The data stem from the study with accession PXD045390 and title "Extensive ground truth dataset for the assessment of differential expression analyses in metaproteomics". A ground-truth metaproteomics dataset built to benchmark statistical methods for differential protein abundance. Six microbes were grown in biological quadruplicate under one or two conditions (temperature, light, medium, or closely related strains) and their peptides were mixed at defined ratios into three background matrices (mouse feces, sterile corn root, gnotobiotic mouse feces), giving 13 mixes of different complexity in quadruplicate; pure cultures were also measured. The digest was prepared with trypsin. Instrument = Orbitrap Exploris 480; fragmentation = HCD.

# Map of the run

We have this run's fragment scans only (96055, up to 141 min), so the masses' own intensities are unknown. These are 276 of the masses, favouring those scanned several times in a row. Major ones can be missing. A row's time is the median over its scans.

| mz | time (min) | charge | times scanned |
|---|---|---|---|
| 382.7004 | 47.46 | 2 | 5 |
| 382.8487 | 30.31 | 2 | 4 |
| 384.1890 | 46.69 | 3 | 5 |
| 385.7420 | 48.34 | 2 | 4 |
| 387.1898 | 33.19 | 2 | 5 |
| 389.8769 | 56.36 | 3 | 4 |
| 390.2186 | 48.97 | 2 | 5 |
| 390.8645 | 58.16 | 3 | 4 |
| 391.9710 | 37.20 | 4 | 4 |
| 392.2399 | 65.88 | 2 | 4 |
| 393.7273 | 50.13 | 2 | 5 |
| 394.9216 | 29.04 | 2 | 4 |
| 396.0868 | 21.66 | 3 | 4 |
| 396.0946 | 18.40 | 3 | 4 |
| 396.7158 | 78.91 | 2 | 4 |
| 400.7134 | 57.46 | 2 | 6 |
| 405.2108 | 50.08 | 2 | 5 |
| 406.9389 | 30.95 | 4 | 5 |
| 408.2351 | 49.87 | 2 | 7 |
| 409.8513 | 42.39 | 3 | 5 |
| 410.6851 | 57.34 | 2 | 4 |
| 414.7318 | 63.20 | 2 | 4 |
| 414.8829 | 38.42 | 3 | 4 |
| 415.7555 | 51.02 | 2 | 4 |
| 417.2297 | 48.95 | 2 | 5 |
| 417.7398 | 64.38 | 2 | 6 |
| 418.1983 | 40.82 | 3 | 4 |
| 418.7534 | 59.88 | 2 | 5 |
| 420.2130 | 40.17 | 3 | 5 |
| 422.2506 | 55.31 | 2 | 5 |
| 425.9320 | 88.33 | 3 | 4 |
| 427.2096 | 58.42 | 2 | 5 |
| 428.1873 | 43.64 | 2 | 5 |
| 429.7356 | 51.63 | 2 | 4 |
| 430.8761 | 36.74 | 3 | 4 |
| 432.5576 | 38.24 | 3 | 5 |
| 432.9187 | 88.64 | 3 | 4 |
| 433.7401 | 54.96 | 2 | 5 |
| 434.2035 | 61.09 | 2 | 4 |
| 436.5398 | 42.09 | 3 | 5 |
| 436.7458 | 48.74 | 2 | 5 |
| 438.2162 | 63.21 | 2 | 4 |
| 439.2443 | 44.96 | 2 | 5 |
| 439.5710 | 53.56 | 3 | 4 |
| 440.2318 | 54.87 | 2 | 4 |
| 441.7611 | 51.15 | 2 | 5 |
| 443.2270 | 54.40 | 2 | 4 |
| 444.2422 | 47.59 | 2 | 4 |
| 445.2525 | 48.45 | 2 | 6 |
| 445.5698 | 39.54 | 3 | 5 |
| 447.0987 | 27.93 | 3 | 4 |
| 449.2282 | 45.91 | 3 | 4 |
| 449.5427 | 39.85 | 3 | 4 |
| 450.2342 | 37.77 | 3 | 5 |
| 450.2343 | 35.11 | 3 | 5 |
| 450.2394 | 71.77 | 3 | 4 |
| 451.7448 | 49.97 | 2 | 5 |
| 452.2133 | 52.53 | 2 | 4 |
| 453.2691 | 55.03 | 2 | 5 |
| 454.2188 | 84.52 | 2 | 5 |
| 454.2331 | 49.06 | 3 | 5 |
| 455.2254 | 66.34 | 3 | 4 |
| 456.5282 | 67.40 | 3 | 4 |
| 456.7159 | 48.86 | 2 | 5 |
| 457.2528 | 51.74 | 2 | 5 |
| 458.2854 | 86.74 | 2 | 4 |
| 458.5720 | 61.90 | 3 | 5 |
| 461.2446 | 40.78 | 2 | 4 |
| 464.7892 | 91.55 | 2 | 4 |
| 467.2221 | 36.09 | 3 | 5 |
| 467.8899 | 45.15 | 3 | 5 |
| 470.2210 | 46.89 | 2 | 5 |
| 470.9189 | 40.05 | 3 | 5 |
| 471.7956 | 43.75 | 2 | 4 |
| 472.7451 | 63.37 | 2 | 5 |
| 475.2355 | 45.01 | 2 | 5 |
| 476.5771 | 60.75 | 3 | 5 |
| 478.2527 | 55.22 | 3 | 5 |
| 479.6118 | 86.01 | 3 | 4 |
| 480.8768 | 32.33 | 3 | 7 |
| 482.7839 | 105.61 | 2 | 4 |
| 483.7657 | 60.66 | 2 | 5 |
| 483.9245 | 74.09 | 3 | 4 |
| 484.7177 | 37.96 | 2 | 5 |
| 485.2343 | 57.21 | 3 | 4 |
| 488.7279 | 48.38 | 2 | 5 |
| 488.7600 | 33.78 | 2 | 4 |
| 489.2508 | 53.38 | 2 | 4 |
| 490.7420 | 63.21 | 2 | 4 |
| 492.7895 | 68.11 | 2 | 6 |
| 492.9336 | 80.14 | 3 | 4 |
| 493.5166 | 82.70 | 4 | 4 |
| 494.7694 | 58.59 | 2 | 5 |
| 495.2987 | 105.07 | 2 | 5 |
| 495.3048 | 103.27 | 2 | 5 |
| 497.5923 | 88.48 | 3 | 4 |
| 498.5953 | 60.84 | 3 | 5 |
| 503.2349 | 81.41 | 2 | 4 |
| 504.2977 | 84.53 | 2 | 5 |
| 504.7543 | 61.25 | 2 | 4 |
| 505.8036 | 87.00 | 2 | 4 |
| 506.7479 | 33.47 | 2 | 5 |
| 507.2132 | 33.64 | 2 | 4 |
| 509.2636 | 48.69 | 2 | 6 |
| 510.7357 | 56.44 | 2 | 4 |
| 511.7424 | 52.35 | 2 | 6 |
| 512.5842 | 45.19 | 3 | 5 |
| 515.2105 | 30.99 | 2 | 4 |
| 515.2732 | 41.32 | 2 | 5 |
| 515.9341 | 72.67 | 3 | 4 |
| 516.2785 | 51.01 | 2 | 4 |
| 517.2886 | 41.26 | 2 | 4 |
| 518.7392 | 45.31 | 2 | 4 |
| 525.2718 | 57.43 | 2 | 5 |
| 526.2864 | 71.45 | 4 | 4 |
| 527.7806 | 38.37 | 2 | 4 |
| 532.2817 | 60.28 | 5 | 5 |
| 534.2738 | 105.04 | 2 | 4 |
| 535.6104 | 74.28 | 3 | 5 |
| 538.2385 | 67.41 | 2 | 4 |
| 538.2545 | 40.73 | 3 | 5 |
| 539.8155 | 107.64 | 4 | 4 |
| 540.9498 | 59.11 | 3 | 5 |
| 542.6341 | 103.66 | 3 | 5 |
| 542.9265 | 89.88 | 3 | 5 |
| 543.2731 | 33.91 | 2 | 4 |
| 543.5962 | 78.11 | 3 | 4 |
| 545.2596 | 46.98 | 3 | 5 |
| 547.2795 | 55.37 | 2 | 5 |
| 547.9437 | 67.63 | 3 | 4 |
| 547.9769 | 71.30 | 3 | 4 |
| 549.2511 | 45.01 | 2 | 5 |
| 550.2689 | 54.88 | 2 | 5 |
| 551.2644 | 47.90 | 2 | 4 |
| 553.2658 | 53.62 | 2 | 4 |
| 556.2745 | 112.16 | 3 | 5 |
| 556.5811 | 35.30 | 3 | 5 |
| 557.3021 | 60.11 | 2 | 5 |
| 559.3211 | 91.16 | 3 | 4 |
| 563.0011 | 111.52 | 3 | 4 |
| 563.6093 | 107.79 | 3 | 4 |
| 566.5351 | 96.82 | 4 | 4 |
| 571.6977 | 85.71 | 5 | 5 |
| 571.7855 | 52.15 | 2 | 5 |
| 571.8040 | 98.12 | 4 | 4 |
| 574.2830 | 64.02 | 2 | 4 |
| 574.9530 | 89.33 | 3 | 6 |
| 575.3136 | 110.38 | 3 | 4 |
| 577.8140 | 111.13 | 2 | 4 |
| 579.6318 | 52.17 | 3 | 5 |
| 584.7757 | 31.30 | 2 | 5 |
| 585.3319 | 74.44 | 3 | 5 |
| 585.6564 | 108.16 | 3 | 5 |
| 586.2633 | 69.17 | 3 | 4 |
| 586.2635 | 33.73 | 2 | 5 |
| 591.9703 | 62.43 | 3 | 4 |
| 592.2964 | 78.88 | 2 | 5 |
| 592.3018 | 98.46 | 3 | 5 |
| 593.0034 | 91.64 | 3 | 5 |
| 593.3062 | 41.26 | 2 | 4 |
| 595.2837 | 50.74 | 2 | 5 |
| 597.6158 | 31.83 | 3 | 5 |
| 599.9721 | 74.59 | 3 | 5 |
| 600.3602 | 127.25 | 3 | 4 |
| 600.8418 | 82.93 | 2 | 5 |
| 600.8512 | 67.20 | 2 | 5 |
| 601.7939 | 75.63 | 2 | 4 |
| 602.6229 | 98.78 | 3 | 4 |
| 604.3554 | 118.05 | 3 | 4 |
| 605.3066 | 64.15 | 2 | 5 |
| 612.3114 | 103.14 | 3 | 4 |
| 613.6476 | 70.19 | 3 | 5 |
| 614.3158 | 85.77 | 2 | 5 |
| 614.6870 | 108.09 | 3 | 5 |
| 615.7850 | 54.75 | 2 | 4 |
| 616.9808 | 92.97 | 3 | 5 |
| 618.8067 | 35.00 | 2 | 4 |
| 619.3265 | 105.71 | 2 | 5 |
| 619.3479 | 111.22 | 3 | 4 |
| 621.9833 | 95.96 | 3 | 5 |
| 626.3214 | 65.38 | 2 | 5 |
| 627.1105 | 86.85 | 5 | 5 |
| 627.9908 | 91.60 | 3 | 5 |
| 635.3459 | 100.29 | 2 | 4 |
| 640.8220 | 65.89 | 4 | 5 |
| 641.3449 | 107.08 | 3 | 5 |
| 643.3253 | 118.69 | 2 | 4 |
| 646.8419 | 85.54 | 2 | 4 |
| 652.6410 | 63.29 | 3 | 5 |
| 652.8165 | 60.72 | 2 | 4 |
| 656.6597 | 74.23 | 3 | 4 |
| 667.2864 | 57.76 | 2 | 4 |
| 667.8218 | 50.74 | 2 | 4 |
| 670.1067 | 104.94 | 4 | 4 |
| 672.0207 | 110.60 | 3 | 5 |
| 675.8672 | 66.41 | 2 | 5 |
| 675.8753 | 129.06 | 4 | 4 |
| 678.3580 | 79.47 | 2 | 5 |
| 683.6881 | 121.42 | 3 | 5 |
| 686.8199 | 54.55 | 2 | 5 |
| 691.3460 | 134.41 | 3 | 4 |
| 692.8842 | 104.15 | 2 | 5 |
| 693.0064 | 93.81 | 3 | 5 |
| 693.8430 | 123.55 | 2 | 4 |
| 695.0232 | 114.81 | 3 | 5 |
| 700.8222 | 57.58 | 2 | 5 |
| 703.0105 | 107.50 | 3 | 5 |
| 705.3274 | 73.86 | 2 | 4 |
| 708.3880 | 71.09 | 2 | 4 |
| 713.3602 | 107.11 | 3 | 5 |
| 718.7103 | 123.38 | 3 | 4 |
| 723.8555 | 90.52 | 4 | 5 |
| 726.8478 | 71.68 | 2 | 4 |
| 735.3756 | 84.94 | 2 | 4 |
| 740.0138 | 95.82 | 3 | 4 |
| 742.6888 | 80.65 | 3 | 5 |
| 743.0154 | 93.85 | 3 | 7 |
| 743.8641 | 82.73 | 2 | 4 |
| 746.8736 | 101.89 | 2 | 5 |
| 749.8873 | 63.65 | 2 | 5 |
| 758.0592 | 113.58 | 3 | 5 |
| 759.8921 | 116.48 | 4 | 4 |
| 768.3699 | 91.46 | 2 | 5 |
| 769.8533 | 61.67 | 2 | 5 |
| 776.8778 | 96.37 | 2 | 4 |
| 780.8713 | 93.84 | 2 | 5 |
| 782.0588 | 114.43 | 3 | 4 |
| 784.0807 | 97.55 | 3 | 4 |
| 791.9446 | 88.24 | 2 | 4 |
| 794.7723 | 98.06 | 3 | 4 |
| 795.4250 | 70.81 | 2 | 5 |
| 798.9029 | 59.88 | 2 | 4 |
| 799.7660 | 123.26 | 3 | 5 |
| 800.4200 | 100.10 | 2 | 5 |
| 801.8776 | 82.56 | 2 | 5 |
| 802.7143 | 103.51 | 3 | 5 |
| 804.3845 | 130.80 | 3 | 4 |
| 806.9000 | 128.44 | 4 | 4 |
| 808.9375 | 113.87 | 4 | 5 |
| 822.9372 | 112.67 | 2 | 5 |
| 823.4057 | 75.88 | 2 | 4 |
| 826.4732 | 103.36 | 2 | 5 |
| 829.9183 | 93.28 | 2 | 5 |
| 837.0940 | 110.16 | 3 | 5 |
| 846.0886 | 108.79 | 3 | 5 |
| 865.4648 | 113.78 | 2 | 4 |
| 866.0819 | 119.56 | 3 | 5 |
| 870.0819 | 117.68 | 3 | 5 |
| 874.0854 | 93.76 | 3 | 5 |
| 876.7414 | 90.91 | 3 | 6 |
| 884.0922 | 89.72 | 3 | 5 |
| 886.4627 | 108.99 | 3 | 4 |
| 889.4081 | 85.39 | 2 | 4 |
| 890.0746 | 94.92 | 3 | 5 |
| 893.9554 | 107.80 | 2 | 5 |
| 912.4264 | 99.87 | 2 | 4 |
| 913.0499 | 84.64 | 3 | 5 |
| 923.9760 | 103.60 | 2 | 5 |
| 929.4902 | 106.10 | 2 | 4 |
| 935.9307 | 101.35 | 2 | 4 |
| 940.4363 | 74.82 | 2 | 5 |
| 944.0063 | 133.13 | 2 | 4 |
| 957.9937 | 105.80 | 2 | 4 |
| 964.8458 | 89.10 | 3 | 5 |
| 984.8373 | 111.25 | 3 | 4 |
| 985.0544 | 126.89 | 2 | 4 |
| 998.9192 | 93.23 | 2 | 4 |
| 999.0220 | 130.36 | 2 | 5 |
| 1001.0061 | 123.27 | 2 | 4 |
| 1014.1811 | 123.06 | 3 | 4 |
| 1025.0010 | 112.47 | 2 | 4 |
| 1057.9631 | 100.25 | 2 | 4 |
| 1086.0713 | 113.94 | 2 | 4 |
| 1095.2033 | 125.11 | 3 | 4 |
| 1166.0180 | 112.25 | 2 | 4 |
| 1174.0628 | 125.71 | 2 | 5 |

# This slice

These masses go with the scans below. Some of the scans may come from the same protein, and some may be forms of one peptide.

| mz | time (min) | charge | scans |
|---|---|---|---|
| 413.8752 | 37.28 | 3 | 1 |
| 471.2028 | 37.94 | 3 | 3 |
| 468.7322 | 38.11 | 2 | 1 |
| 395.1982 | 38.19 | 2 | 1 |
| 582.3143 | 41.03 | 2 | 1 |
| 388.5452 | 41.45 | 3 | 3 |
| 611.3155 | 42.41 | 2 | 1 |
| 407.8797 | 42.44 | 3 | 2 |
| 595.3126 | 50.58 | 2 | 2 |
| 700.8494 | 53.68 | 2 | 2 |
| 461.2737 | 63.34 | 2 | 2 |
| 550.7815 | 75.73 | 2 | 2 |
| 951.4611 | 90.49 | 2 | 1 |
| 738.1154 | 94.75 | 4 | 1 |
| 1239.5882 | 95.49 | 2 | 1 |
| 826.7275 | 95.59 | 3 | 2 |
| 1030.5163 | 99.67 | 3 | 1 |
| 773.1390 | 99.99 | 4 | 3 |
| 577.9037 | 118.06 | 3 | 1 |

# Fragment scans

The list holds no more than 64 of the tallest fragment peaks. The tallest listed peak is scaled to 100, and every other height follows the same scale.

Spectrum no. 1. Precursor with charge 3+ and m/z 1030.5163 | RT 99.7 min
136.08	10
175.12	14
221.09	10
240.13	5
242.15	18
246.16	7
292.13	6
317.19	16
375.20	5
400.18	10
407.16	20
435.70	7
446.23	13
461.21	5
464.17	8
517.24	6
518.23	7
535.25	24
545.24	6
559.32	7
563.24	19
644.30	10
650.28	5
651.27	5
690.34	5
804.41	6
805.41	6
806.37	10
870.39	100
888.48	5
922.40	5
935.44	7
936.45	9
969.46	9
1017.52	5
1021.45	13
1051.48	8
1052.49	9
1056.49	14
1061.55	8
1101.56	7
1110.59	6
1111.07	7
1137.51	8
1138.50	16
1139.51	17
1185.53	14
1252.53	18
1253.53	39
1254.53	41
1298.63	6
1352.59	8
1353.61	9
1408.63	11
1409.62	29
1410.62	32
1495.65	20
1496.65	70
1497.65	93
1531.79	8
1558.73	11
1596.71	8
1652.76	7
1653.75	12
Match: LQLEKEFGDKIETPYLESVPEGPDAER, highly likely, 90%
Peak assignments:
| m/z | ion |
|---|---|
| 136.08 | immonium Y |
| 175.12 | y1 |
| 242.15 | b2 |
| 375.20 | y3 |
| 435.70 | y8++ |
| 644.30 | y6 |
| 870.39 | y8 |
| 888.48 | b7 |
| 969.46 | y9 |
| 1017.52 | b17++ |
| 1056.49 | y10 |
| 1101.56 | b19-H2O++ |
| 1185.53 | y11 |
| 1298.63 | y12 |
| 1531.79 | b13 |
| 1558.73 | y14 |
Further peaks fit a co-eluting peptide: YGADGVSGVDSDMNMLEAAR/2 at m/z 1029.45, with b2 221.09, y2 246.16, b3 292.13, y3 317.19, b4 407.16, y4 446.23, b5 464.17, b6 563.24, b7 650.28, y7 804.41, y8 935.44, y11 1252.53, y14 1495.65

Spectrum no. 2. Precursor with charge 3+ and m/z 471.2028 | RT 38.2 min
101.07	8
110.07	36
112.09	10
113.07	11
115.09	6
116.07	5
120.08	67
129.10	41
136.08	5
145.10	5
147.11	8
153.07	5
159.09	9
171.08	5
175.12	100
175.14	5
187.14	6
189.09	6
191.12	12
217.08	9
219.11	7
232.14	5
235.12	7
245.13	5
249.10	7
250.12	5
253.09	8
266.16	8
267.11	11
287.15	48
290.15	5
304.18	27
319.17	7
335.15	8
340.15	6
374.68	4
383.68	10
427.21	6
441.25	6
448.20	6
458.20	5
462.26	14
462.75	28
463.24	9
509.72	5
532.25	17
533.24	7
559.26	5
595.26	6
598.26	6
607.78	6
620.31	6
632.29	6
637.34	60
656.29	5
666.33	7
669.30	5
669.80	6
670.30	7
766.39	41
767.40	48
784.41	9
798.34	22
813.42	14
Match: TDGGWTQAHEN[Ammonia-loss]GR, about even, 45%
Peak assignments:
| m/z | ion |
|---|---|
| 101.07 | immonium Q |
| 110.07 | immonium H |
| 112.09 | immonium R-NH3 |
| 159.09 | immonium W |
| 175.12 | y1 |
| 189.09 | a2 |
| 217.08 | b2 |
| 232.14 | y2 |
| 448.20 | y8++ |
| 458.20 | y4 |
| 595.26 | y5 |
| 598.26 | y11++ |

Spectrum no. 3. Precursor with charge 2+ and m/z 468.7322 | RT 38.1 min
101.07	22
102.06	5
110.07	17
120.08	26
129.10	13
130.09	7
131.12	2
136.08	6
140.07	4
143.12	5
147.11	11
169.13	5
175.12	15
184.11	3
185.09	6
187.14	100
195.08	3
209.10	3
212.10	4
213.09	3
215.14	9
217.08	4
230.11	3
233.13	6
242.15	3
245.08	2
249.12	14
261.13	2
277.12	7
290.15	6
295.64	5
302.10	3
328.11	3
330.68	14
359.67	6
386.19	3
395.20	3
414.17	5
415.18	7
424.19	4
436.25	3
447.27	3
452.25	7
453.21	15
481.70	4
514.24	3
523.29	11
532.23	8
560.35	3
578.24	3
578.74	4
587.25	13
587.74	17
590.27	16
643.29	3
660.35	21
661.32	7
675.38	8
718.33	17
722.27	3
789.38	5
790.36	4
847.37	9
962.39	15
Match: FEHATGFK, almost certain, 99%
Peak assignments:
| m/z | ion |
|---|---|
| 102.06 | immonium E |
| 110.07 | immonium H |
| 120.08 | immonium F |
| 129.10 | y1-H2O |
| 130.09 | y1-NH3 |
| 147.11 | y1 |
| 212.10 | internal ATG-H2O |
| 230.11 | internal ATG |
| 249.12 | a2 |
| 277.12 | b2 |
| 330.68 | y6++ |
| 386.19 | y7-H2O++ |
| 395.20 | y7++ |
| 414.17 | b3 |
| 452.25 | y4 |
| 523.29 | y5 |
| 643.29 | b6 |
| 660.35 | y6 |
| 789.38 | y7 |
| 790.36 | b7 |
Further peaks fit a co-eluting peptide: TLQTDEGAHYDR/3 at m/z 469.22, with y1 175.12, b2 215.14, y2 290.15, y3 453.21, y4 590.27, y6 718.33, y7 847.37, y8 962.39

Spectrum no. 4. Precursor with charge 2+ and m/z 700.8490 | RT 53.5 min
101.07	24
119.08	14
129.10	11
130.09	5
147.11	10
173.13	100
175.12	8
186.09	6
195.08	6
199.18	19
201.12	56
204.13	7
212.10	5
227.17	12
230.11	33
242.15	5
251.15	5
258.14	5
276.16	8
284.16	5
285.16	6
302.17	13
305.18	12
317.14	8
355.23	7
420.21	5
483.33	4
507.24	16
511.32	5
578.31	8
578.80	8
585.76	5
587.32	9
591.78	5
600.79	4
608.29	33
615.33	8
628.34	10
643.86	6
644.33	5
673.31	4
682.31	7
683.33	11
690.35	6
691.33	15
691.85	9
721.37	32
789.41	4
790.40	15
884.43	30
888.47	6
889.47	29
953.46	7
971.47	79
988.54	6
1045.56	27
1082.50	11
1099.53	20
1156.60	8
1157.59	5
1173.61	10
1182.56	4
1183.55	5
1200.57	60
Match: TVTQSYLTSDTGK, almost certain, 99%
Peak assignments:
| m/z | ion |
|---|---|
| 101.07 | immonium Q |
| 129.10 | y1-H2O |
| 130.09 | y1-NH3 |
| 147.11 | y1 |
| 173.13 | a2 |
| 201.12 | b2 |
| 204.13 | y2 |
| 212.10 | internal TQ-H2O |
| 230.11 | internal TQ |
| 284.16 | b3-H2O |
| 302.17 | b3 |
| 305.18 | y3 |
| 317.14 | internal TQS |
| 420.21 | y4 |
| 507.24 | y5 |
| 591.78 | y11-H2O++ |
| 600.79 | y11++ |
| 608.29 | y6 |
| 691.85 | p-H2O++ |
| 721.37 | y7 |
| 884.43 | y8 |
| 953.46 | y9-H2O |
| 971.47 | y9 |
| 1082.50 | y10-NH3 |
| 1099.53 | y10 |
| 1182.56 | y11-H2O |
| 1183.55 | y11-NH3 |
| 1200.57 | y11 |
Further peaks fit a co-eluting peptide: ILQGVVVGDKNEK/2 at m/z 699.90, with b2 227.17, y2 276.16, b3 355.23, b5 511.32, y7 789.41, y8 888.47

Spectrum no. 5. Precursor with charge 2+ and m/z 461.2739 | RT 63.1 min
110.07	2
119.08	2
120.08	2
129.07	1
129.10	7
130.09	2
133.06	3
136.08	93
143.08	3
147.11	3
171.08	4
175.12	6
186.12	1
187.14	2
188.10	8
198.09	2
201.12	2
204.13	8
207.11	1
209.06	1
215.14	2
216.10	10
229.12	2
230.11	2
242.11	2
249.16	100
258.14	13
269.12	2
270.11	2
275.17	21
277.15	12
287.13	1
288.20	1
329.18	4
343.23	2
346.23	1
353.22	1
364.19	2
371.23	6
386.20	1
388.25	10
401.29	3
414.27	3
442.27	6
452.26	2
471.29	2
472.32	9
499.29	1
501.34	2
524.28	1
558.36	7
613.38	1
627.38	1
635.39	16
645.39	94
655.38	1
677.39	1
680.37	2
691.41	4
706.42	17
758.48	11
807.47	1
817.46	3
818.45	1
Match: YISGIIAGK, almost certain, 99%
Peak assignments:
| m/z | ion |
|---|---|
| 129.07 | internal AG |
| 129.10 | y1-H2O |
| 130.09 | y1-NH3 |
| 136.08 | immonium Y |
| 147.11 | y1 |
| 186.12 | y2-H2O |
| 201.12 | internal IS |
| 204.13 | y2 |
| 249.16 | a2 |
| 258.14 | y3-NH3 |
| 275.17 | y3 |
| 277.15 | b2 |
| 364.19 | b3 |
| 371.23 | y4-NH3 |
| 388.25 | y4 |
| 501.34 | y5 |
| 558.36 | y6 |
| 627.38 | y7-H2O |
| 645.39 | y7 |
| 758.48 | y8 |

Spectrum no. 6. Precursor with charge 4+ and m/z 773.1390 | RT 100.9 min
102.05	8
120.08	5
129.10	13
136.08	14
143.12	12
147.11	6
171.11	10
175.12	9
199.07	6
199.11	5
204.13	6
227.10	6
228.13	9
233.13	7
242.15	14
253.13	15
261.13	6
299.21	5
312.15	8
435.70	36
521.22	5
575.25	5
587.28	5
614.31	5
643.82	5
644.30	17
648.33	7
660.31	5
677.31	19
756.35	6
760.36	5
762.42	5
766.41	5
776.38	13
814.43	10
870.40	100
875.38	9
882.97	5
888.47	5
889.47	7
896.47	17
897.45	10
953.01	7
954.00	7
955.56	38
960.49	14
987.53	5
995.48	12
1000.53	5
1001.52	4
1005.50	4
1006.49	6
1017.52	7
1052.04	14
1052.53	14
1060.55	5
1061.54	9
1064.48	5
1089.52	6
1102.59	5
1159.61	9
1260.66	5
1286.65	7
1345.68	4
The same neutral mass as scan 1, at another charge. Shared peaks include that scan's b2, b17++, y1, y6, y8 and y8++.
Match: LQLEKEFGDKIETPYLESVPEGPDAER, highly likely, 90%
Peak assignments:
| m/z | ion |
|---|---|
| 102.05 | immonium E |
| 120.08 | immonium F |
| 136.08 | immonium Y |
| 171.11 | internal TP-CO |
| 175.12 | y1 |
| 199.11 | internal TP |
| 227.10 | internal PE |
| 242.15 | b2 |
| 261.13 | internal PY |
| 435.70 | y8++ |
| 587.28 | y5 |
| 644.30 | y6 |
| 766.41 | b13++ |
| 870.40 | y8 |
| 896.47 | b15++ |
| 953.01 | b16++ |
| 1006.49 | y18-H2O++ |
| 1017.52 | b17++ |
| 1052.04 | b18-H2O++ |
| 1052.53 | b18-NH3++ |
| 1060.55 | b9 |

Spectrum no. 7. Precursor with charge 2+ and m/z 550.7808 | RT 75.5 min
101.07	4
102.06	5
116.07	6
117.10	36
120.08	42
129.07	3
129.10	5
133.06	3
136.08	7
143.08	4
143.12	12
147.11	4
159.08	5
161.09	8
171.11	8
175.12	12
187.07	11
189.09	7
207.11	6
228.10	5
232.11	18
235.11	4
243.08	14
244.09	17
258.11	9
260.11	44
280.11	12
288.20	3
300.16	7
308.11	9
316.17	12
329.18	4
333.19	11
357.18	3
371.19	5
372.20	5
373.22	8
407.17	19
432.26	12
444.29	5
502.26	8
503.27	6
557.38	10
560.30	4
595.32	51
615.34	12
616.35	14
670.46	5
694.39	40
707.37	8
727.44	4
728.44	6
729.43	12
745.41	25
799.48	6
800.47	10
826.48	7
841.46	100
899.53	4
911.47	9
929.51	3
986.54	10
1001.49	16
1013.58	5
Match: VC[Carbamidomethyl]FVYVGTR, almost certain, 99%
Peak assignments:
| m/z | ion |
|---|---|
| 120.08 | immonium F |
| 136.08 | immonium Y |
| 159.08 | internal GT |
| 175.12 | y1 |
| 232.11 | a2 |
| 260.11 | b2 |
| 280.11 | internal C[Carbamidomethyl]F-CO |
| 308.11 | internal C[Carbamidomethyl]F |
| 316.17 | y3-NH3 |
| 333.19 | y3 |
| 407.17 | b3 |
| 432.26 | y4 |
| 595.32 | y5 |
| 694.39 | y6 |
| 841.46 | y7 |
| 1001.49 | y8 |
Further peaks fit a co-eluting peptide: LGEALLEPTR/2 at m/z 549.81, with b2 171.11, b3 300.16, b4 371.19, y3 373.22, y4 502.26, y5 615.34

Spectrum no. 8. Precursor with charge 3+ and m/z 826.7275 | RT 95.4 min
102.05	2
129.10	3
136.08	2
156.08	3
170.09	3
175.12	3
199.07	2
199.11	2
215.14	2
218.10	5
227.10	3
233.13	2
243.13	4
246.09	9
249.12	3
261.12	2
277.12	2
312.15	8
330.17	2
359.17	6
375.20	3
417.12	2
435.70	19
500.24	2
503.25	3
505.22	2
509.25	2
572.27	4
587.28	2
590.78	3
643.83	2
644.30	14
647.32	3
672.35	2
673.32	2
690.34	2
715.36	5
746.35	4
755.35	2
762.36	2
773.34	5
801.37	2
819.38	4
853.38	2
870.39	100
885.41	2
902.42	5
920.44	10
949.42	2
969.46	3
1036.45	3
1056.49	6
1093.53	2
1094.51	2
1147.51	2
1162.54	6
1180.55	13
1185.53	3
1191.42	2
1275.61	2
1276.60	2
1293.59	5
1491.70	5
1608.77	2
Relative to scan 6, this peptide measures about 611.37 Da lighter. The peaks in common include scan 6's y1, y5, y6, y8 and y8++. Shifted by that mass, divided by the ion's charge: scan 6's b15++ to 590.78 (b10++ here), b16++ to 647.32 (b11++ here).
Match: EFGDKIETPYLESVPEGPDAER, almost certain, 99%
Peak assignments:
| m/z | ion |
|---|---|
| 102.05 | a1 |
| 136.08 | immonium Y |
| 175.12 | y1 |
| 199.11 | internal TP |
| 215.14 | internal IE-CO |
| 227.10 | internal PE |
| 233.13 | internal PY-CO |
| 243.13 | internal IE |
| 249.12 | a2 |
| 261.12 | internal PY |
| 277.12 | b2 |
| 312.15 | internal LES-H2O |
| 330.17 | internal LES |
| 375.20 | y3 |
| 435.70 | y8++ |
| 500.24 | b9-H2O++ |
| 503.25 | internal PYLE |
| 509.25 | b9++ |
| 587.28 | y5 |
| 590.78 | b10++ |
| 644.30 | y6 |
| 647.32 | b11++ |
| 673.32 | b6-NH3 |
| 690.34 | b6 |
| 746.35 | b13-H2O++ |
| 755.35 | b13++ |
| 773.34 | y7 |
| 801.37 | b7-H2O |
| 819.38 | b7 |
| 853.38 | y8-NH3 |
| 870.39 | y8 |
| 902.42 | b8-H2O |
| 920.44 | b8 |
| 969.46 | y9 |
| 1056.49 | y10 |
| 1162.54 | b10-H2O |
| 1180.55 | b10 |
| 1185.53 | y11 |
| 1275.61 | b11-H2O |
| 1276.60 | b11-NH3 |
| 1491.70 | b13-H2O |
| 1608.77 | b14 |
Further peaks fit a co-eluting peptide: NMIEQSSM[Oxidation]PIFMAH/2 at m/z 826.37, with y1 156.08, b2 246.09, b3 359.17, y4 505.22, y6 715.36, y8 949.42, y9 1036.45, b10 1147.51

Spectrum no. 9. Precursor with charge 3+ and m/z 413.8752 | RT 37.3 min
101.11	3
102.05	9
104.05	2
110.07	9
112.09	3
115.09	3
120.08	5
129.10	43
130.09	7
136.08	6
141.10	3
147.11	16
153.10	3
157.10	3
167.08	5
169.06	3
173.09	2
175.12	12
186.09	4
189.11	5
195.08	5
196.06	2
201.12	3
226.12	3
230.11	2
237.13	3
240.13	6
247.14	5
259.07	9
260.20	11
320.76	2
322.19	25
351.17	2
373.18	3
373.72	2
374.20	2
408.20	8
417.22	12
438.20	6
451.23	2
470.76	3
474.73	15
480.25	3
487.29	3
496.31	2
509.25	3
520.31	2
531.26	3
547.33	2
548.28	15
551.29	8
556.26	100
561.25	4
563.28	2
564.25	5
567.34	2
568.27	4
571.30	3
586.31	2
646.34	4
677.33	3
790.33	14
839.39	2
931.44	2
Match: KYDREPEFR, almost certain, 99%
Peak assignments:
| m/z | ion |
|---|---|
| 101.11 | a1 |
| 102.05 | immonium E |
| 112.09 | immonium R-NH3 |
| 120.08 | immonium F |
| 136.08 | immonium Y |
| 175.12 | y1 |
| 226.12 | y3++ |
| 322.19 | y2 |
| 408.20 | p-NH3+++ |
| 417.22 | y6++ |
| 451.23 | y3 |
| 474.73 | y7++ |
| 531.26 | y4-NH3 |
| 548.28 | y4 |
| 556.26 | y8++ |
| 677.33 | y5 |

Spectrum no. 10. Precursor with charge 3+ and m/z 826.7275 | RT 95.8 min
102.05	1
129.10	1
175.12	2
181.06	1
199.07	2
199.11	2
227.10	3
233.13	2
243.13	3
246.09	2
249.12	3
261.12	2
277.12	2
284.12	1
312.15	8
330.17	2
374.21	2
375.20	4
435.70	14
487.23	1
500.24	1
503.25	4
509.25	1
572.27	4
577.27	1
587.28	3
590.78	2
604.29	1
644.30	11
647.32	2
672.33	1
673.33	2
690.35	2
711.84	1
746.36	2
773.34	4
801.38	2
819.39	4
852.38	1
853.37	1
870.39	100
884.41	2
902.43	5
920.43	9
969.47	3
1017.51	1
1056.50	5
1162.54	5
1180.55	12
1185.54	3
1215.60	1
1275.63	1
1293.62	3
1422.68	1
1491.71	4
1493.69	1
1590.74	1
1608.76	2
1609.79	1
The same precursor as scan 8 and at about the same time. Recurring here: scan 8's y5, y6, y7, y8, y8++, y9, y10 and y11.
Match: EFGDKIETPYLESVPEGPDAER, almost certain, 99%
Peak assignments:
| m/z | ion |
|---|---|
| 102.05 | a1 |
| 175.12 | y1 |
| 199.11 | internal TP |
| 227.10 | internal PE |
| 233.13 | internal PY-CO |
| 243.13 | internal IE |
| 249.12 | a2 |
| 261.12 | internal PY |
| 277.12 | b2 |
| 284.12 | internal PEG |
| 312.15 | internal LES-H2O |
| 330.17 | internal LES |
| 374.21 | internal PYL |
| 375.20 | y3 |
| 435.70 | y8++ |
| 500.24 | b9-H2O++ |
| 503.25 | internal PYLE |
| 509.25 | b9++ |
| 577.27 | b5 |
| 587.28 | y5 |
| 590.78 | b10++ |
| 644.30 | y6 |
| 647.32 | b11++ |
| 672.33 | b6-H2O |
| 673.33 | b6-NH3 |
| 690.35 | b6 |
| 711.84 | b12++ |
| 746.36 | b13-H2O++ |
| 773.34 | y7 |
| 801.38 | b7-H2O |
| 819.39 | b7 |
| 852.38 | y8-H2O |
| 853.37 | y8-NH3 |
| 870.39 | y8 |
| 902.43 | b8-H2O |
| 920.43 | b8 |
| 969.47 | y9 |
| 1056.50 | y10 |
| 1162.54 | b10-H2O |
| 1180.55 | b10 |
| 1185.54 | y11 |
| 1275.63 | b11-H2O |
| 1422.68 | b12 |
| 1491.71 | b13-H2O |

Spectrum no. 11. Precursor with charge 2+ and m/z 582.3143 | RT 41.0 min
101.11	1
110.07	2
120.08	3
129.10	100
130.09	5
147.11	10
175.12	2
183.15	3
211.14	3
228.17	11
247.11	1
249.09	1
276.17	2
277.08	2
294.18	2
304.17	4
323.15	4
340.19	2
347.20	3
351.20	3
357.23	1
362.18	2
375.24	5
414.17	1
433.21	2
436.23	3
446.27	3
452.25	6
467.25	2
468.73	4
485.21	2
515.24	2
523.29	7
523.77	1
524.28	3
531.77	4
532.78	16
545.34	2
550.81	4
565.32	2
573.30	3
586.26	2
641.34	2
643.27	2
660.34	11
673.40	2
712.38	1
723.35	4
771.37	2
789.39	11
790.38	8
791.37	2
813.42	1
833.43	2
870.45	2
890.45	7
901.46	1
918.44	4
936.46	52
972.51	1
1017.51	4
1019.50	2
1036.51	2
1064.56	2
Relative to scan 3, this peptide measures about 227.16 Da heavier. The peaks in common include scan 3's y1, y4, y5, y6 and y7. Moved by the same mass: scan 3's b3 to 641.34 (b5 here), b6 to 870.45 (b8 here), b7 to 1017.51 (b9 here).
Match: VKFEHATGFK, almost certain, 99%
Peak assignments:
| m/z | ion |
|---|---|
| 101.11 | immonium K |
| 110.07 | immonium H |
| 120.08 | immonium F |
| 129.10 | y1-H2O |
| 130.09 | y1-NH3 |
| 147.11 | y1 |
| 211.14 | b2-NH3 |
| 228.17 | b2 |
| 276.17 | y2-H2O |
| 294.18 | y2 |
| 351.20 | y3 |
| 357.23 | b3-H2O |
| 375.24 | b3 |
| 414.17 | internal FEH |
| 452.25 | y4 |
| 468.73 | y8++ |
| 485.21 | internal FEHA |
| 523.29 | y5 |
| 523.77 | y9-H2O++ |
| 532.78 | y9++ |
| 573.30 | p-H2O++ |
| 641.34 | b5 |
| 660.34 | y6 |
| 712.38 | b6 |
| 771.37 | y7-H2O |
| 789.39 | y7 |
| 813.42 | b7 |
| 870.45 | b8 |
| 918.44 | y8-H2O |
| 936.46 | y8 |
| 1017.51 | b9 |
| 1064.56 | y9 |

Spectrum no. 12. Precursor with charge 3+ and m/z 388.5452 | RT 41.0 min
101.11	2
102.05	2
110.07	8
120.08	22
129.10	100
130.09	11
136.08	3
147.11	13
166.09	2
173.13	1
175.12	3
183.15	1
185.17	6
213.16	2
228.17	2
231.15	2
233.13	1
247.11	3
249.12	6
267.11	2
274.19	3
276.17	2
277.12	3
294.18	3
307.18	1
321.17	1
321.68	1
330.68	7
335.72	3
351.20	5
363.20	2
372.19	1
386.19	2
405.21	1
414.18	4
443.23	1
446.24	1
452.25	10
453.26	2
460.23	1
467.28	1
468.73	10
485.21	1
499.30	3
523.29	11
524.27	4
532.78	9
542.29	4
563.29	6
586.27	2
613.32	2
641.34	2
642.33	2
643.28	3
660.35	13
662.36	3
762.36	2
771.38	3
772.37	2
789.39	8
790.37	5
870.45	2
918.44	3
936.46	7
Same neutral mass as scan 11, at another charge and at about the same time. Recurring here: that scan's y3, y4, y5, y6, y7, y8, y8++ and y9++.
Match: VKFEHATGFK, almost certain, 99%
Peak assignments:
| m/z | ion |
|---|---|
| 101.11 | immonium K |
| 102.05 | immonium E |
| 110.07 | immonium H |
| 120.08 | immonium F |
| 129.10 | y1-H2O |
| 130.09 | y1-NH3 |
| 147.11 | y1 |
| 228.17 | b2 |
| 249.12 | internal FE-CO |
| 267.11 | internal EH |
| 276.17 | y2-H2O |
| 277.12 | internal FE |
| 294.18 | y2 |
| 321.17 | b5++ |
| 321.68 | y6-H2O++ |
| 330.68 | y6++ |
| 351.20 | y3 |
| 386.19 | y7-H2O++ |
| 405.21 | internal KFE |
| 414.18 | internal FEH |
| 452.25 | y4 |
| 468.73 | y8++ |
| 485.21 | internal FEHA |
| 523.29 | y5 |
| 524.27 | y9-NH3++ |
| 532.78 | y9++ |
| 641.34 | b5 |
| 642.33 | y6-H2O |
| 660.35 | y6 |
| 771.38 | y7-H2O |
| 789.39 | y7 |
| 870.45 | b8 |
| 918.44 | y8-H2O |
| 936.46 | y8 |

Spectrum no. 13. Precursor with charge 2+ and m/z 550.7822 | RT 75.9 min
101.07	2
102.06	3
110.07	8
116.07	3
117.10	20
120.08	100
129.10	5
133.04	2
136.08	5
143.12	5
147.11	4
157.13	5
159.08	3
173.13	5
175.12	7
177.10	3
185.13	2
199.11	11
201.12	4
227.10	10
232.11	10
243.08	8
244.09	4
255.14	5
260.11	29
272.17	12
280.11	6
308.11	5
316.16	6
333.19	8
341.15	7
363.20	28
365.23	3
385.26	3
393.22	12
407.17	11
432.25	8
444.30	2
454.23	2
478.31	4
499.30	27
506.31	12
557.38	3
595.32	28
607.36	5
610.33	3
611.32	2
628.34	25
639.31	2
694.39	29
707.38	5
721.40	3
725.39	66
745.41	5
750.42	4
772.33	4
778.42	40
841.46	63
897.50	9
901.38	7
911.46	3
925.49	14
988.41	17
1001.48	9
Same precursor as scan 7 and at about the same time. The peaks in common include scan 7's b3, y1, y3, y4, y5, y6, y7 and y8.
Match: VC[Carbamidomethyl]FVYVGTR, almost certain, 99%
Peak assignments:
| m/z | ion |
|---|---|
| 120.08 | immonium F |
| 133.04 | immonium C(cam) |
| 136.08 | immonium Y |
| 159.08 | internal GT |
| 175.12 | y1 |
| 232.11 | a2 |
| 260.11 | b2 |
| 280.11 | internal C[Carbamidomethyl]F-CO |
| 308.11 | internal C[Carbamidomethyl]F |
| 316.16 | y3-NH3 |
| 333.19 | y3 |
| 407.17 | b3 |
| 432.25 | y4 |
| 595.32 | y5 |
| 694.39 | y6 |
| 841.46 | y7 |
| 1001.48 | y8 |
Further peaks fit a co-eluting peptide: ALAHITGGGFPENIPR/3 at m/z 550.63, with b2 185.13, y2 272.17, y3 385.26, b4 393.22, y4 499.30, b5 506.31, b6 607.36, y5 628.34, b8 721.40, y6 725.39, b9 778.42, b10 925.49

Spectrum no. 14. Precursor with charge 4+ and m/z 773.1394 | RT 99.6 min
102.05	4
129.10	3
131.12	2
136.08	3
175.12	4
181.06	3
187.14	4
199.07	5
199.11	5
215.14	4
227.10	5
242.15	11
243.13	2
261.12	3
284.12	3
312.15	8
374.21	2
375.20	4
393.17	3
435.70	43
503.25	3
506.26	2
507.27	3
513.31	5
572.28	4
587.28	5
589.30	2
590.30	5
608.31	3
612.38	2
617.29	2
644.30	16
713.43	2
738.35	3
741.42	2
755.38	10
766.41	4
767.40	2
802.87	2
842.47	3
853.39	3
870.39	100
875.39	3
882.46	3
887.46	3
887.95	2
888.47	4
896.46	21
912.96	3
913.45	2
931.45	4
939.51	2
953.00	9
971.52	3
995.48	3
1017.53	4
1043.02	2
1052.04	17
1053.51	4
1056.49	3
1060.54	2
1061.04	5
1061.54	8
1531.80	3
The same neutral mass as scan 1, in a different charge state and at about the same time. The peaks in common include scan 1's b13, b17++, y1, y3, y6, y8, y8++ and y10.
Match: LQLEKEFGDKIETPYLESVPEGPDAER, almost certain, 99%
Peak assignments:
| m/z | ion |
|---|---|
| 102.05 | immonium E |
| 136.08 | immonium Y |
| 175.12 | y1 |
| 199.11 | internal TP |
| 227.10 | internal PE |
| 242.15 | b2 |
| 261.12 | internal PY |
| 284.12 | internal PEG |
| 374.21 | internal PYL |
| 375.20 | y3 |
| 435.70 | y8++ |
| 503.25 | internal PYLE |
| 587.28 | y5 |
| 644.30 | y6 |
| 741.42 | b6 |
| 766.41 | b13++ |
| 870.39 | y8 |
| 887.46 | b15-H2O++ |
| 887.95 | b15-NH3++ |
| 888.47 | b7 |
| 896.46 | b15++ |
| 953.00 | b16++ |
| 1017.53 | b17++ |
| 1052.04 | b18-H2O++ |
| 1056.49 | y10 |
| 1060.54 | b9 |
| 1061.04 | b18++ |
| 1061.54 | b18++ M+1 |
| 1531.80 | b13 |

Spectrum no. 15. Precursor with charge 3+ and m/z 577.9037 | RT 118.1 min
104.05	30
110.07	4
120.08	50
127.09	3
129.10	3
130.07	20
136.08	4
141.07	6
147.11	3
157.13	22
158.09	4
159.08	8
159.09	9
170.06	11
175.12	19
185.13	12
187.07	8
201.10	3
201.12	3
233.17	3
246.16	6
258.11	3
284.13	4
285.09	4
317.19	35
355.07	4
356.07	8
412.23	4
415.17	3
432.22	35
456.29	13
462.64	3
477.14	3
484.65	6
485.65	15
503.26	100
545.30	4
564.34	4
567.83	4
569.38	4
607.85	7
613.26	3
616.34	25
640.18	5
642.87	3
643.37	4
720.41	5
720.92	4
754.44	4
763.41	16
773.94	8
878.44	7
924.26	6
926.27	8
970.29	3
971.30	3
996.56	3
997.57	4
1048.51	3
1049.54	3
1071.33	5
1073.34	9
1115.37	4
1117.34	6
Match: no confident match

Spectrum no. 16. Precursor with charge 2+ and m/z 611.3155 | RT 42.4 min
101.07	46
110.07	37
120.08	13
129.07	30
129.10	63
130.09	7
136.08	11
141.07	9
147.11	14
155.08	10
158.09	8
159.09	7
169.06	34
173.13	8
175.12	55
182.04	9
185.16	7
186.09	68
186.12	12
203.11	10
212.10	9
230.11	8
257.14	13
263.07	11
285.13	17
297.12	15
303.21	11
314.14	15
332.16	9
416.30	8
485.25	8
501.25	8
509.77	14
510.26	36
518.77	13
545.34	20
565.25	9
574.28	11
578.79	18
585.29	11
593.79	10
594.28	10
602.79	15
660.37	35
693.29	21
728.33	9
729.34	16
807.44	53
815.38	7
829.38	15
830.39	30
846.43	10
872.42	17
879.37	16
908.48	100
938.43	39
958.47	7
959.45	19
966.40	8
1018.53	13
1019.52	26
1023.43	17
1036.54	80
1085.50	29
Match: GQQTFDEIKR, almost certain, 99%
Peak assignments:
| m/z | ion |
|---|---|
| 101.07 | immonium Q |
| 120.08 | immonium F |
| 158.09 | a2 |
| 169.06 | b2-NH3 |
| 175.12 | y1 |
| 186.09 | b2 |
| 212.10 | internal QT-H2O |
| 230.11 | internal QT |
| 297.12 | b3-NH3 |
| 303.21 | y2 |
| 314.14 | b3 |
| 416.30 | y3 |
| 509.77 | y8-H2O++ |
| 510.26 | y8-NH3++ |
| 518.77 | y8++ |
| 545.34 | y4 |
| 574.28 | y9-NH3++ |
| 660.37 | y5 |
| 807.44 | y6 |
| 908.48 | y7 |
| 1018.53 | y8-H2O |
| 1019.52 | y8-NH3 |
| 1036.54 | y8 |
Further peaks fit a co-eluting peptide: GAAGSWQM[Oxidation]ENR/2 at m/z 611.77, with b2 129.07, y5 693.29, y6 879.37, y7 966.40, y8 1023.43

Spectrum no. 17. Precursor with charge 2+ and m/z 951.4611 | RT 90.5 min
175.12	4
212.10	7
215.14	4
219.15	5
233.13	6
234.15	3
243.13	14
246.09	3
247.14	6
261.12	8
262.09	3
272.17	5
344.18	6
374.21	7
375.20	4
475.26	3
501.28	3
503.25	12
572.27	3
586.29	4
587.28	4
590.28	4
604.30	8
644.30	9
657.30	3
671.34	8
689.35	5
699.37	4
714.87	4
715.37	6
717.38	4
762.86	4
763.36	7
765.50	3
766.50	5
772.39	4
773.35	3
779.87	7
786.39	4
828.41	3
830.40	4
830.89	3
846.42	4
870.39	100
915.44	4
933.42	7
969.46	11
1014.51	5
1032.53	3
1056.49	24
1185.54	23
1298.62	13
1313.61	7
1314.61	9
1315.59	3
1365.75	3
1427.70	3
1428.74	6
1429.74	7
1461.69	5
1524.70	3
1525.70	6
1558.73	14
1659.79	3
Compared with scan 8, the neutral mass is about 576.25 Da lighter. Recurring here: that scan's y3, y5, y6, y7, y8, y9, y10 and y11. Shifted by that mass: scan 8's b7 to 243.13 (b2 here), b8 to 344.18 (b3 here), b10 to 604.30 (b5 here), b14 to 1032.53 (b9 here).
Match: IETPYLESVPEGPDAER, almost certain, 99%
Peak assignments:
| m/z | ion |
|---|---|
| 175.12 | y1 |
| 215.14 | a2 |
| 233.13 | internal PY-CO |
| 243.13 | b2 |
| 261.12 | internal PY |
| 344.18 | b3 |
| 374.21 | internal PYL |
| 375.20 | y3 |
| 475.26 | internal TPYL |
| 503.25 | internal PYLE |
| 586.29 | b5-H2O |
| 587.28 | y5 |
| 590.28 | internal PYLES |
| 604.30 | b5 |
| 644.30 | y6 |
| 689.35 | internal PYLESV |
| 699.37 | b6-H2O |
| 717.38 | b6 |
| 773.35 | y7 |
| 779.87 | y14++ |
| 828.41 | b7-H2O |
| 830.40 | y15++ |
| 846.42 | b7 |
| 870.39 | y8 |
| 915.44 | b8-H2O |
| 969.46 | y9 |
| 1014.51 | b9-H2O |
| 1032.53 | b9 |
| 1056.49 | y10 |
| 1185.54 | y11 |
| 1298.62 | y12 |
| 1461.69 | y13 |
| 1558.73 | y14 |
| 1659.79 | y15 |

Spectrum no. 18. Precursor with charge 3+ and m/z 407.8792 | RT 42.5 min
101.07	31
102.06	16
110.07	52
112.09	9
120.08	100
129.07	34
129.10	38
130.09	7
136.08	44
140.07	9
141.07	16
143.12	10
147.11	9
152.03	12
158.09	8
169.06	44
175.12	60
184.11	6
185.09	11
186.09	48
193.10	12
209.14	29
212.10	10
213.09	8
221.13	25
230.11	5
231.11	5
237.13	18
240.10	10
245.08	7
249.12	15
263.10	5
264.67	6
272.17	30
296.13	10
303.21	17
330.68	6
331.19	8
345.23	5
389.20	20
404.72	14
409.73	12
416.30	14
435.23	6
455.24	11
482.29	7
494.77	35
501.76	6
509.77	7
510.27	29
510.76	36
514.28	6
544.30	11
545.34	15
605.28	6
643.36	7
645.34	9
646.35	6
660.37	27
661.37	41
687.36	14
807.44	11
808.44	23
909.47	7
The same neutral mass as scan 16, at another charge and at about the same time. The peaks in common include scan 16's b2, y1, y2, y3, y4, y5 and y6.
Match: GQQTFDEIKR, almost certain, 99%
Peak assignments:
| m/z | ion |
|---|---|
| 101.07 | immonium Q |
| 102.06 | immonium E |
| 112.09 | immonium R-NH3 |
| 120.08 | immonium F |
| 158.09 | a2 |
| 169.06 | b2-NH3 |
| 175.12 | y1 |
| 186.09 | b2 |
| 296.13 | b3-H2O |
| 303.21 | y2 |
| 330.68 | y5++ |
| 416.30 | y3 |
| 509.77 | y8-H2O++ |
| 510.27 | y8-NH3++ |
| 545.34 | y4 |
| 660.37 | y5 |
| 807.44 | y6 |

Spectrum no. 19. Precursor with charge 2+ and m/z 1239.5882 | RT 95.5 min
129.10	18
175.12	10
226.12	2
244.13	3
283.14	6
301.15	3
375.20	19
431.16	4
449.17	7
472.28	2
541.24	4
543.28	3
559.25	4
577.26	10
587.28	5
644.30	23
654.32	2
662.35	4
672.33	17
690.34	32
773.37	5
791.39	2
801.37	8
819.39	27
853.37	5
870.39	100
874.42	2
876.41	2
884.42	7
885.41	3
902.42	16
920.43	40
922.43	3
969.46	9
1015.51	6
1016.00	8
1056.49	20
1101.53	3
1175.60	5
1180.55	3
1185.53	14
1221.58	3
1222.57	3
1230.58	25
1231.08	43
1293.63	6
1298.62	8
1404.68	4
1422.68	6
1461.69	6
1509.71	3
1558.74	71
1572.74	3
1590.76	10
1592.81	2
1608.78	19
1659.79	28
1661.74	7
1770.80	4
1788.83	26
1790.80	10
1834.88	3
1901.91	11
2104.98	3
The same neutral mass as scan 8, in a different charge state and at about the same time. The peaks in common include scan 8's y1, y3, y5, y6, y8, y9, y10 and y11.
Match: EFGDKIETPYLESVPEGPDAER, almost certain, 99%
Peak assignments:
| m/z | ion |
|---|---|
| 175.12 | y1 |
| 244.13 | internal DK |
| 301.15 | internal GDK |
| 375.20 | y3 |
| 431.16 | b4-H2O |
| 449.17 | b4 |
| 472.28 | internal KIET |
| 559.25 | b5-H2O |
| 577.26 | b5 |
| 587.28 | y5 |
| 644.30 | y6 |
| 662.35 | a6 |
| 672.33 | b6-H2O |
| 690.34 | b6 |
| 801.37 | b7-H2O |
| 819.39 | b7 |
| 853.37 | y8-NH3 |
| 870.39 | y8 |
| 902.42 | b8-H2O |
| 920.43 | b8 |
| 969.46 | y9 |
| 1015.51 | y18++ |
| 1056.49 | y10 |
| 1101.53 | y20++ |
| 1180.55 | b10 |
| 1185.53 | y11 |
| 1230.58 | p-H2O++ |
| 1231.08 | p-NH3++ |
| 1293.63 | b11 |
| 1298.62 | y12 |
| 1404.68 | b12-H2O |
| 1422.68 | b12 |
| 1461.69 | y13 |
| 1509.71 | b13 |
| 1558.74 | y14 |
| 1590.76 | b14-H2O |
| 1608.78 | b14 |
| 1659.79 | y15 |
| 1770.80 | y16-H2O |
| 1788.83 | y16 |
| 1834.88 | b16 |
| 1901.91 | y17 |

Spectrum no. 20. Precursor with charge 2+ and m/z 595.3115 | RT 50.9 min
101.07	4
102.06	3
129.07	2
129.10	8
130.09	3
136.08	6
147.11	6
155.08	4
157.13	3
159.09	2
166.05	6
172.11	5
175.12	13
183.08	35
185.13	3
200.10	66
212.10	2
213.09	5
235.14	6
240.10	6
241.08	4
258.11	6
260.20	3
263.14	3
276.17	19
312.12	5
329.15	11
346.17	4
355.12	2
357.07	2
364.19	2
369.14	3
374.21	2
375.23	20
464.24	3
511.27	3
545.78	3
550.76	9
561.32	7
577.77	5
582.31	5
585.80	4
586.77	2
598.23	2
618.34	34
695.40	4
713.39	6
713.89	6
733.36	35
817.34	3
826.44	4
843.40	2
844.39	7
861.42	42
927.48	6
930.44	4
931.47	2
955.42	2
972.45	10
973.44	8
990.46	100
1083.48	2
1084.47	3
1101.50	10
Match: VYTMLAHAAGR, highly likely, 90%
Peak assignments:
| m/z | ion |
|---|---|
| 136.08 | immonium Y |
| 175.12 | y1 |
| 235.14 | a2 |
| 263.14 | b2 |
| 346.17 | b3-H2O |
| 364.19 | b3 |
| 374.21 | y4 |
| 464.24 | y9++ |
| 511.27 | y5 |
| 545.78 | y10++ |
| 582.31 | y6 |
| 695.40 | y7 |
| 826.44 | y8 |
| 927.48 | y9 |
Further peaks fit a co-eluting peptide: AQEQDGWVTR/2 at m/z 595.28, with b2 200.10, y2 276.17, b3 329.15, y3 375.23, y4 561.32, y5 618.34, y6 733.36, y7 861.42, y8 990.46

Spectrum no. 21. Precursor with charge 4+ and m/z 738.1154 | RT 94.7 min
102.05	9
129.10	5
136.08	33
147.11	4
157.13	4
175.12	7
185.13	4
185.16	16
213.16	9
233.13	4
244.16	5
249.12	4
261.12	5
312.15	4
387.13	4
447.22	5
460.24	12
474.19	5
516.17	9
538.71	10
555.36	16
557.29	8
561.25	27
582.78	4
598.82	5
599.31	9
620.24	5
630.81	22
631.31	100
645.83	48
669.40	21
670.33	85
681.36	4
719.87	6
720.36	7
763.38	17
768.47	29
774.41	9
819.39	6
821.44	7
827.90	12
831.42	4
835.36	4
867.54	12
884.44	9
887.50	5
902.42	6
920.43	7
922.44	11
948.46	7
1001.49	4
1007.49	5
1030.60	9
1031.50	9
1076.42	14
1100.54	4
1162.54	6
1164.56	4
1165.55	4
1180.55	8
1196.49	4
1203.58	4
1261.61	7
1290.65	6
Match: EFGDKIETPYLESVPEGPDAERAIER isolated at M+2, highly likely, 90%
Peak assignments:
| m/z | ion |
|---|---|
| 102.05 | a1 |
| 136.08 | immonium Y |
| 175.12 | y1 |
| 249.12 | a2 |
| 447.22 | y12+++ |
| 557.29 | y10++ |
| 670.33 | y12++ |
| 719.87 | y13++ |
| 763.38 | y14++ |
| 819.39 | b7 |
| 827.90 | y15++ |
| 884.44 | y16++ |
| 902.42 | b8-H2O |
| 920.43 | b8 |
| 1162.54 | b10-H2O |
| 1180.55 | b10 |

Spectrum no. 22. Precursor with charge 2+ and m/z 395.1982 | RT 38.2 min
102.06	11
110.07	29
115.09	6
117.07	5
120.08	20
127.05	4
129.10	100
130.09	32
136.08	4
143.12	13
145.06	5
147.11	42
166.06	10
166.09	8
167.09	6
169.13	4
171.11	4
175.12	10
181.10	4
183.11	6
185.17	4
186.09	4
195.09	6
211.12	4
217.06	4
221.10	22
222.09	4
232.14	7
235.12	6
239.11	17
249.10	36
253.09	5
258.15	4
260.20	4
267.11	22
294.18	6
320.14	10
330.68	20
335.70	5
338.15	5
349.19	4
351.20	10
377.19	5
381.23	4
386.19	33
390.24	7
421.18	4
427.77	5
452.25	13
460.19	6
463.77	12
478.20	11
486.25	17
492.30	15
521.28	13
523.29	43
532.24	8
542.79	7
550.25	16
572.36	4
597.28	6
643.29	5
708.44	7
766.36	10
Against scan 3, the neutral mass is about 147.07 Da lighter. The peaks in common include that scan's y1, y4, y5 and y6++. Shifted by that mass: that scan's b3 to 267.11 (b2 here), b7 to 643.29 (b6 here).
Match: EHATGFK, almost certain, 99%
Peak assignments:
| m/z | ion |
|---|---|
| 102.06 | a1 |
| 110.07 | immonium H |
| 120.08 | immonium F |
| 129.10 | y1-H2O |
| 130.09 | y1-NH3 |
| 147.11 | y1 |
| 239.11 | a2 |
| 249.10 | b2-H2O |
| 267.11 | b2 |
| 294.18 | y2 |
| 320.14 | b3-H2O |
| 330.68 | y6++ |
| 338.15 | b3 |
| 351.20 | y3 |
| 386.19 | p-H2O++ |
| 421.18 | b4-H2O |
| 452.25 | y4 |
| 478.20 | b5-H2O |
| 523.29 | y5 |
| 643.29 | b6 |

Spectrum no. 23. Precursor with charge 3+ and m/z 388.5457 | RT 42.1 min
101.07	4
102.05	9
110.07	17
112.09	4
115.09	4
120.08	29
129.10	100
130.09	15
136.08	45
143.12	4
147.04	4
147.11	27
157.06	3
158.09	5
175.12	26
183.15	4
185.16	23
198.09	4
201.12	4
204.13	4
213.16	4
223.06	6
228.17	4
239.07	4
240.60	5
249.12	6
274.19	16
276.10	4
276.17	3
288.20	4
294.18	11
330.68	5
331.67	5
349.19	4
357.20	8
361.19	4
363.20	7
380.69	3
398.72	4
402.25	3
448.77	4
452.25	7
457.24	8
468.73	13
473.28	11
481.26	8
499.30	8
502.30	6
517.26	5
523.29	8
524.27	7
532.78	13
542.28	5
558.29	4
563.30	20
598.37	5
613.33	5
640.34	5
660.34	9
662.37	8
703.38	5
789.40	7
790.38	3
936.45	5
Same neutral mass as scan 11, at another charge. Shared peaks include scan 11's y2, y4, y5, y6, y7, y8, y8++ and y9++.
Match: VKFEHATGFK, almost certain, 99%
Peak assignments:
| m/z | ion |
|---|---|
| 102.05 | immonium E |
| 110.07 | immonium H |
| 120.08 | immonium F |
| 129.10 | y1-H2O |
| 130.09 | y1-NH3 |
| 147.11 | y1 |
| 228.17 | b2 |
| 276.17 | y2-H2O |
| 294.18 | y2 |
| 330.68 | y6++ |
| 452.25 | y4 |
| 468.73 | y8++ |
| 523.29 | y5 |
| 524.27 | y9-NH3++ |
| 532.78 | y9++ |
| 660.34 | y6 |
| 789.40 | y7 |
| 936.45 | y8 |

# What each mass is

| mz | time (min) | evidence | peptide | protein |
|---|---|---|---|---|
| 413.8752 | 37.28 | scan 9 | KYDREPEFR | Transmembrane protein (Q1MFY1) |
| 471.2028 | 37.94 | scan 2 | TDGGWTQAHEN[Ammonia-loss]GR (only a guess) | bmpA, if the peptide is right |
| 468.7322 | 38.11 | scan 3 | FEHATGFK | bmpA |
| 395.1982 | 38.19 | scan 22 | EHATGFK | bmpA |
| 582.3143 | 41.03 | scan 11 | VKFEHATGFK | bmpA |
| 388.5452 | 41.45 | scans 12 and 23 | VKFEHATGFK | bmpA |
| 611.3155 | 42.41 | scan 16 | GQQTFDEIKR | Transmembrane protein (Q1MFY1) |
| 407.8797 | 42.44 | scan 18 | GQQTFDEIKR | Transmembrane protein (Q1MFY1) |
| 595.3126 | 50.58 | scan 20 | VYTMLAHAAGR | Transmembrane protein (Q1MFY1) |
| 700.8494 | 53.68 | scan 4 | TVTQSYLTSDTGK | Transmembrane protein (Q1MFY1) |
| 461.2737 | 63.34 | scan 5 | YISGIIAGK | bmpA |
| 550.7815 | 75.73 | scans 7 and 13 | VC[Carbamidomethyl]FVYVGTR | bmpA |
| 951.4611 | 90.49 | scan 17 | IETPYLESVPEGPDAER | bmpA |
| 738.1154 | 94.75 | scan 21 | EFGDKIETPYLESVPEGPDAERAIER isolated at M+2 | bmpA |
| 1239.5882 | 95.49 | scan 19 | EFGDKIETPYLESVPEGPDAER | bmpA |
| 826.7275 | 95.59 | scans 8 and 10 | EFGDKIETPYLESVPEGPDAER | bmpA |
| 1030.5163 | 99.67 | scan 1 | LQLEKEFGDKIETPYLESVPEGPDAER | bmpA |
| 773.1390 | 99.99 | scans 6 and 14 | LQLEKEFGDKIETPYLESVPEGPDAER | bmpA |
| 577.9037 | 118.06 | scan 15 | not assigned | - |

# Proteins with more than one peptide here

- Scans 1, 3, 5, 6, 7, 8, 10, 11, 12, 13, 14, 17, 19, 21, 22 and 23: 9 peptides of Basic membrane lipoprotein (bmpA, Q1MGQ4, Rhizobium johnstonii). These scans cover residues 30-38, 52-82, 112-121 and 138-146 of its 358 residues. Scan 2 may belong here too.
- Scans 4, 9, 16, 18 and 20: 4 peptides of Transmembrane protein (RL2654, Q1MFY1, Rhizobium johnstonii). These scans cover residues 2307-2325 and 2350-2373 of its 2375 residues.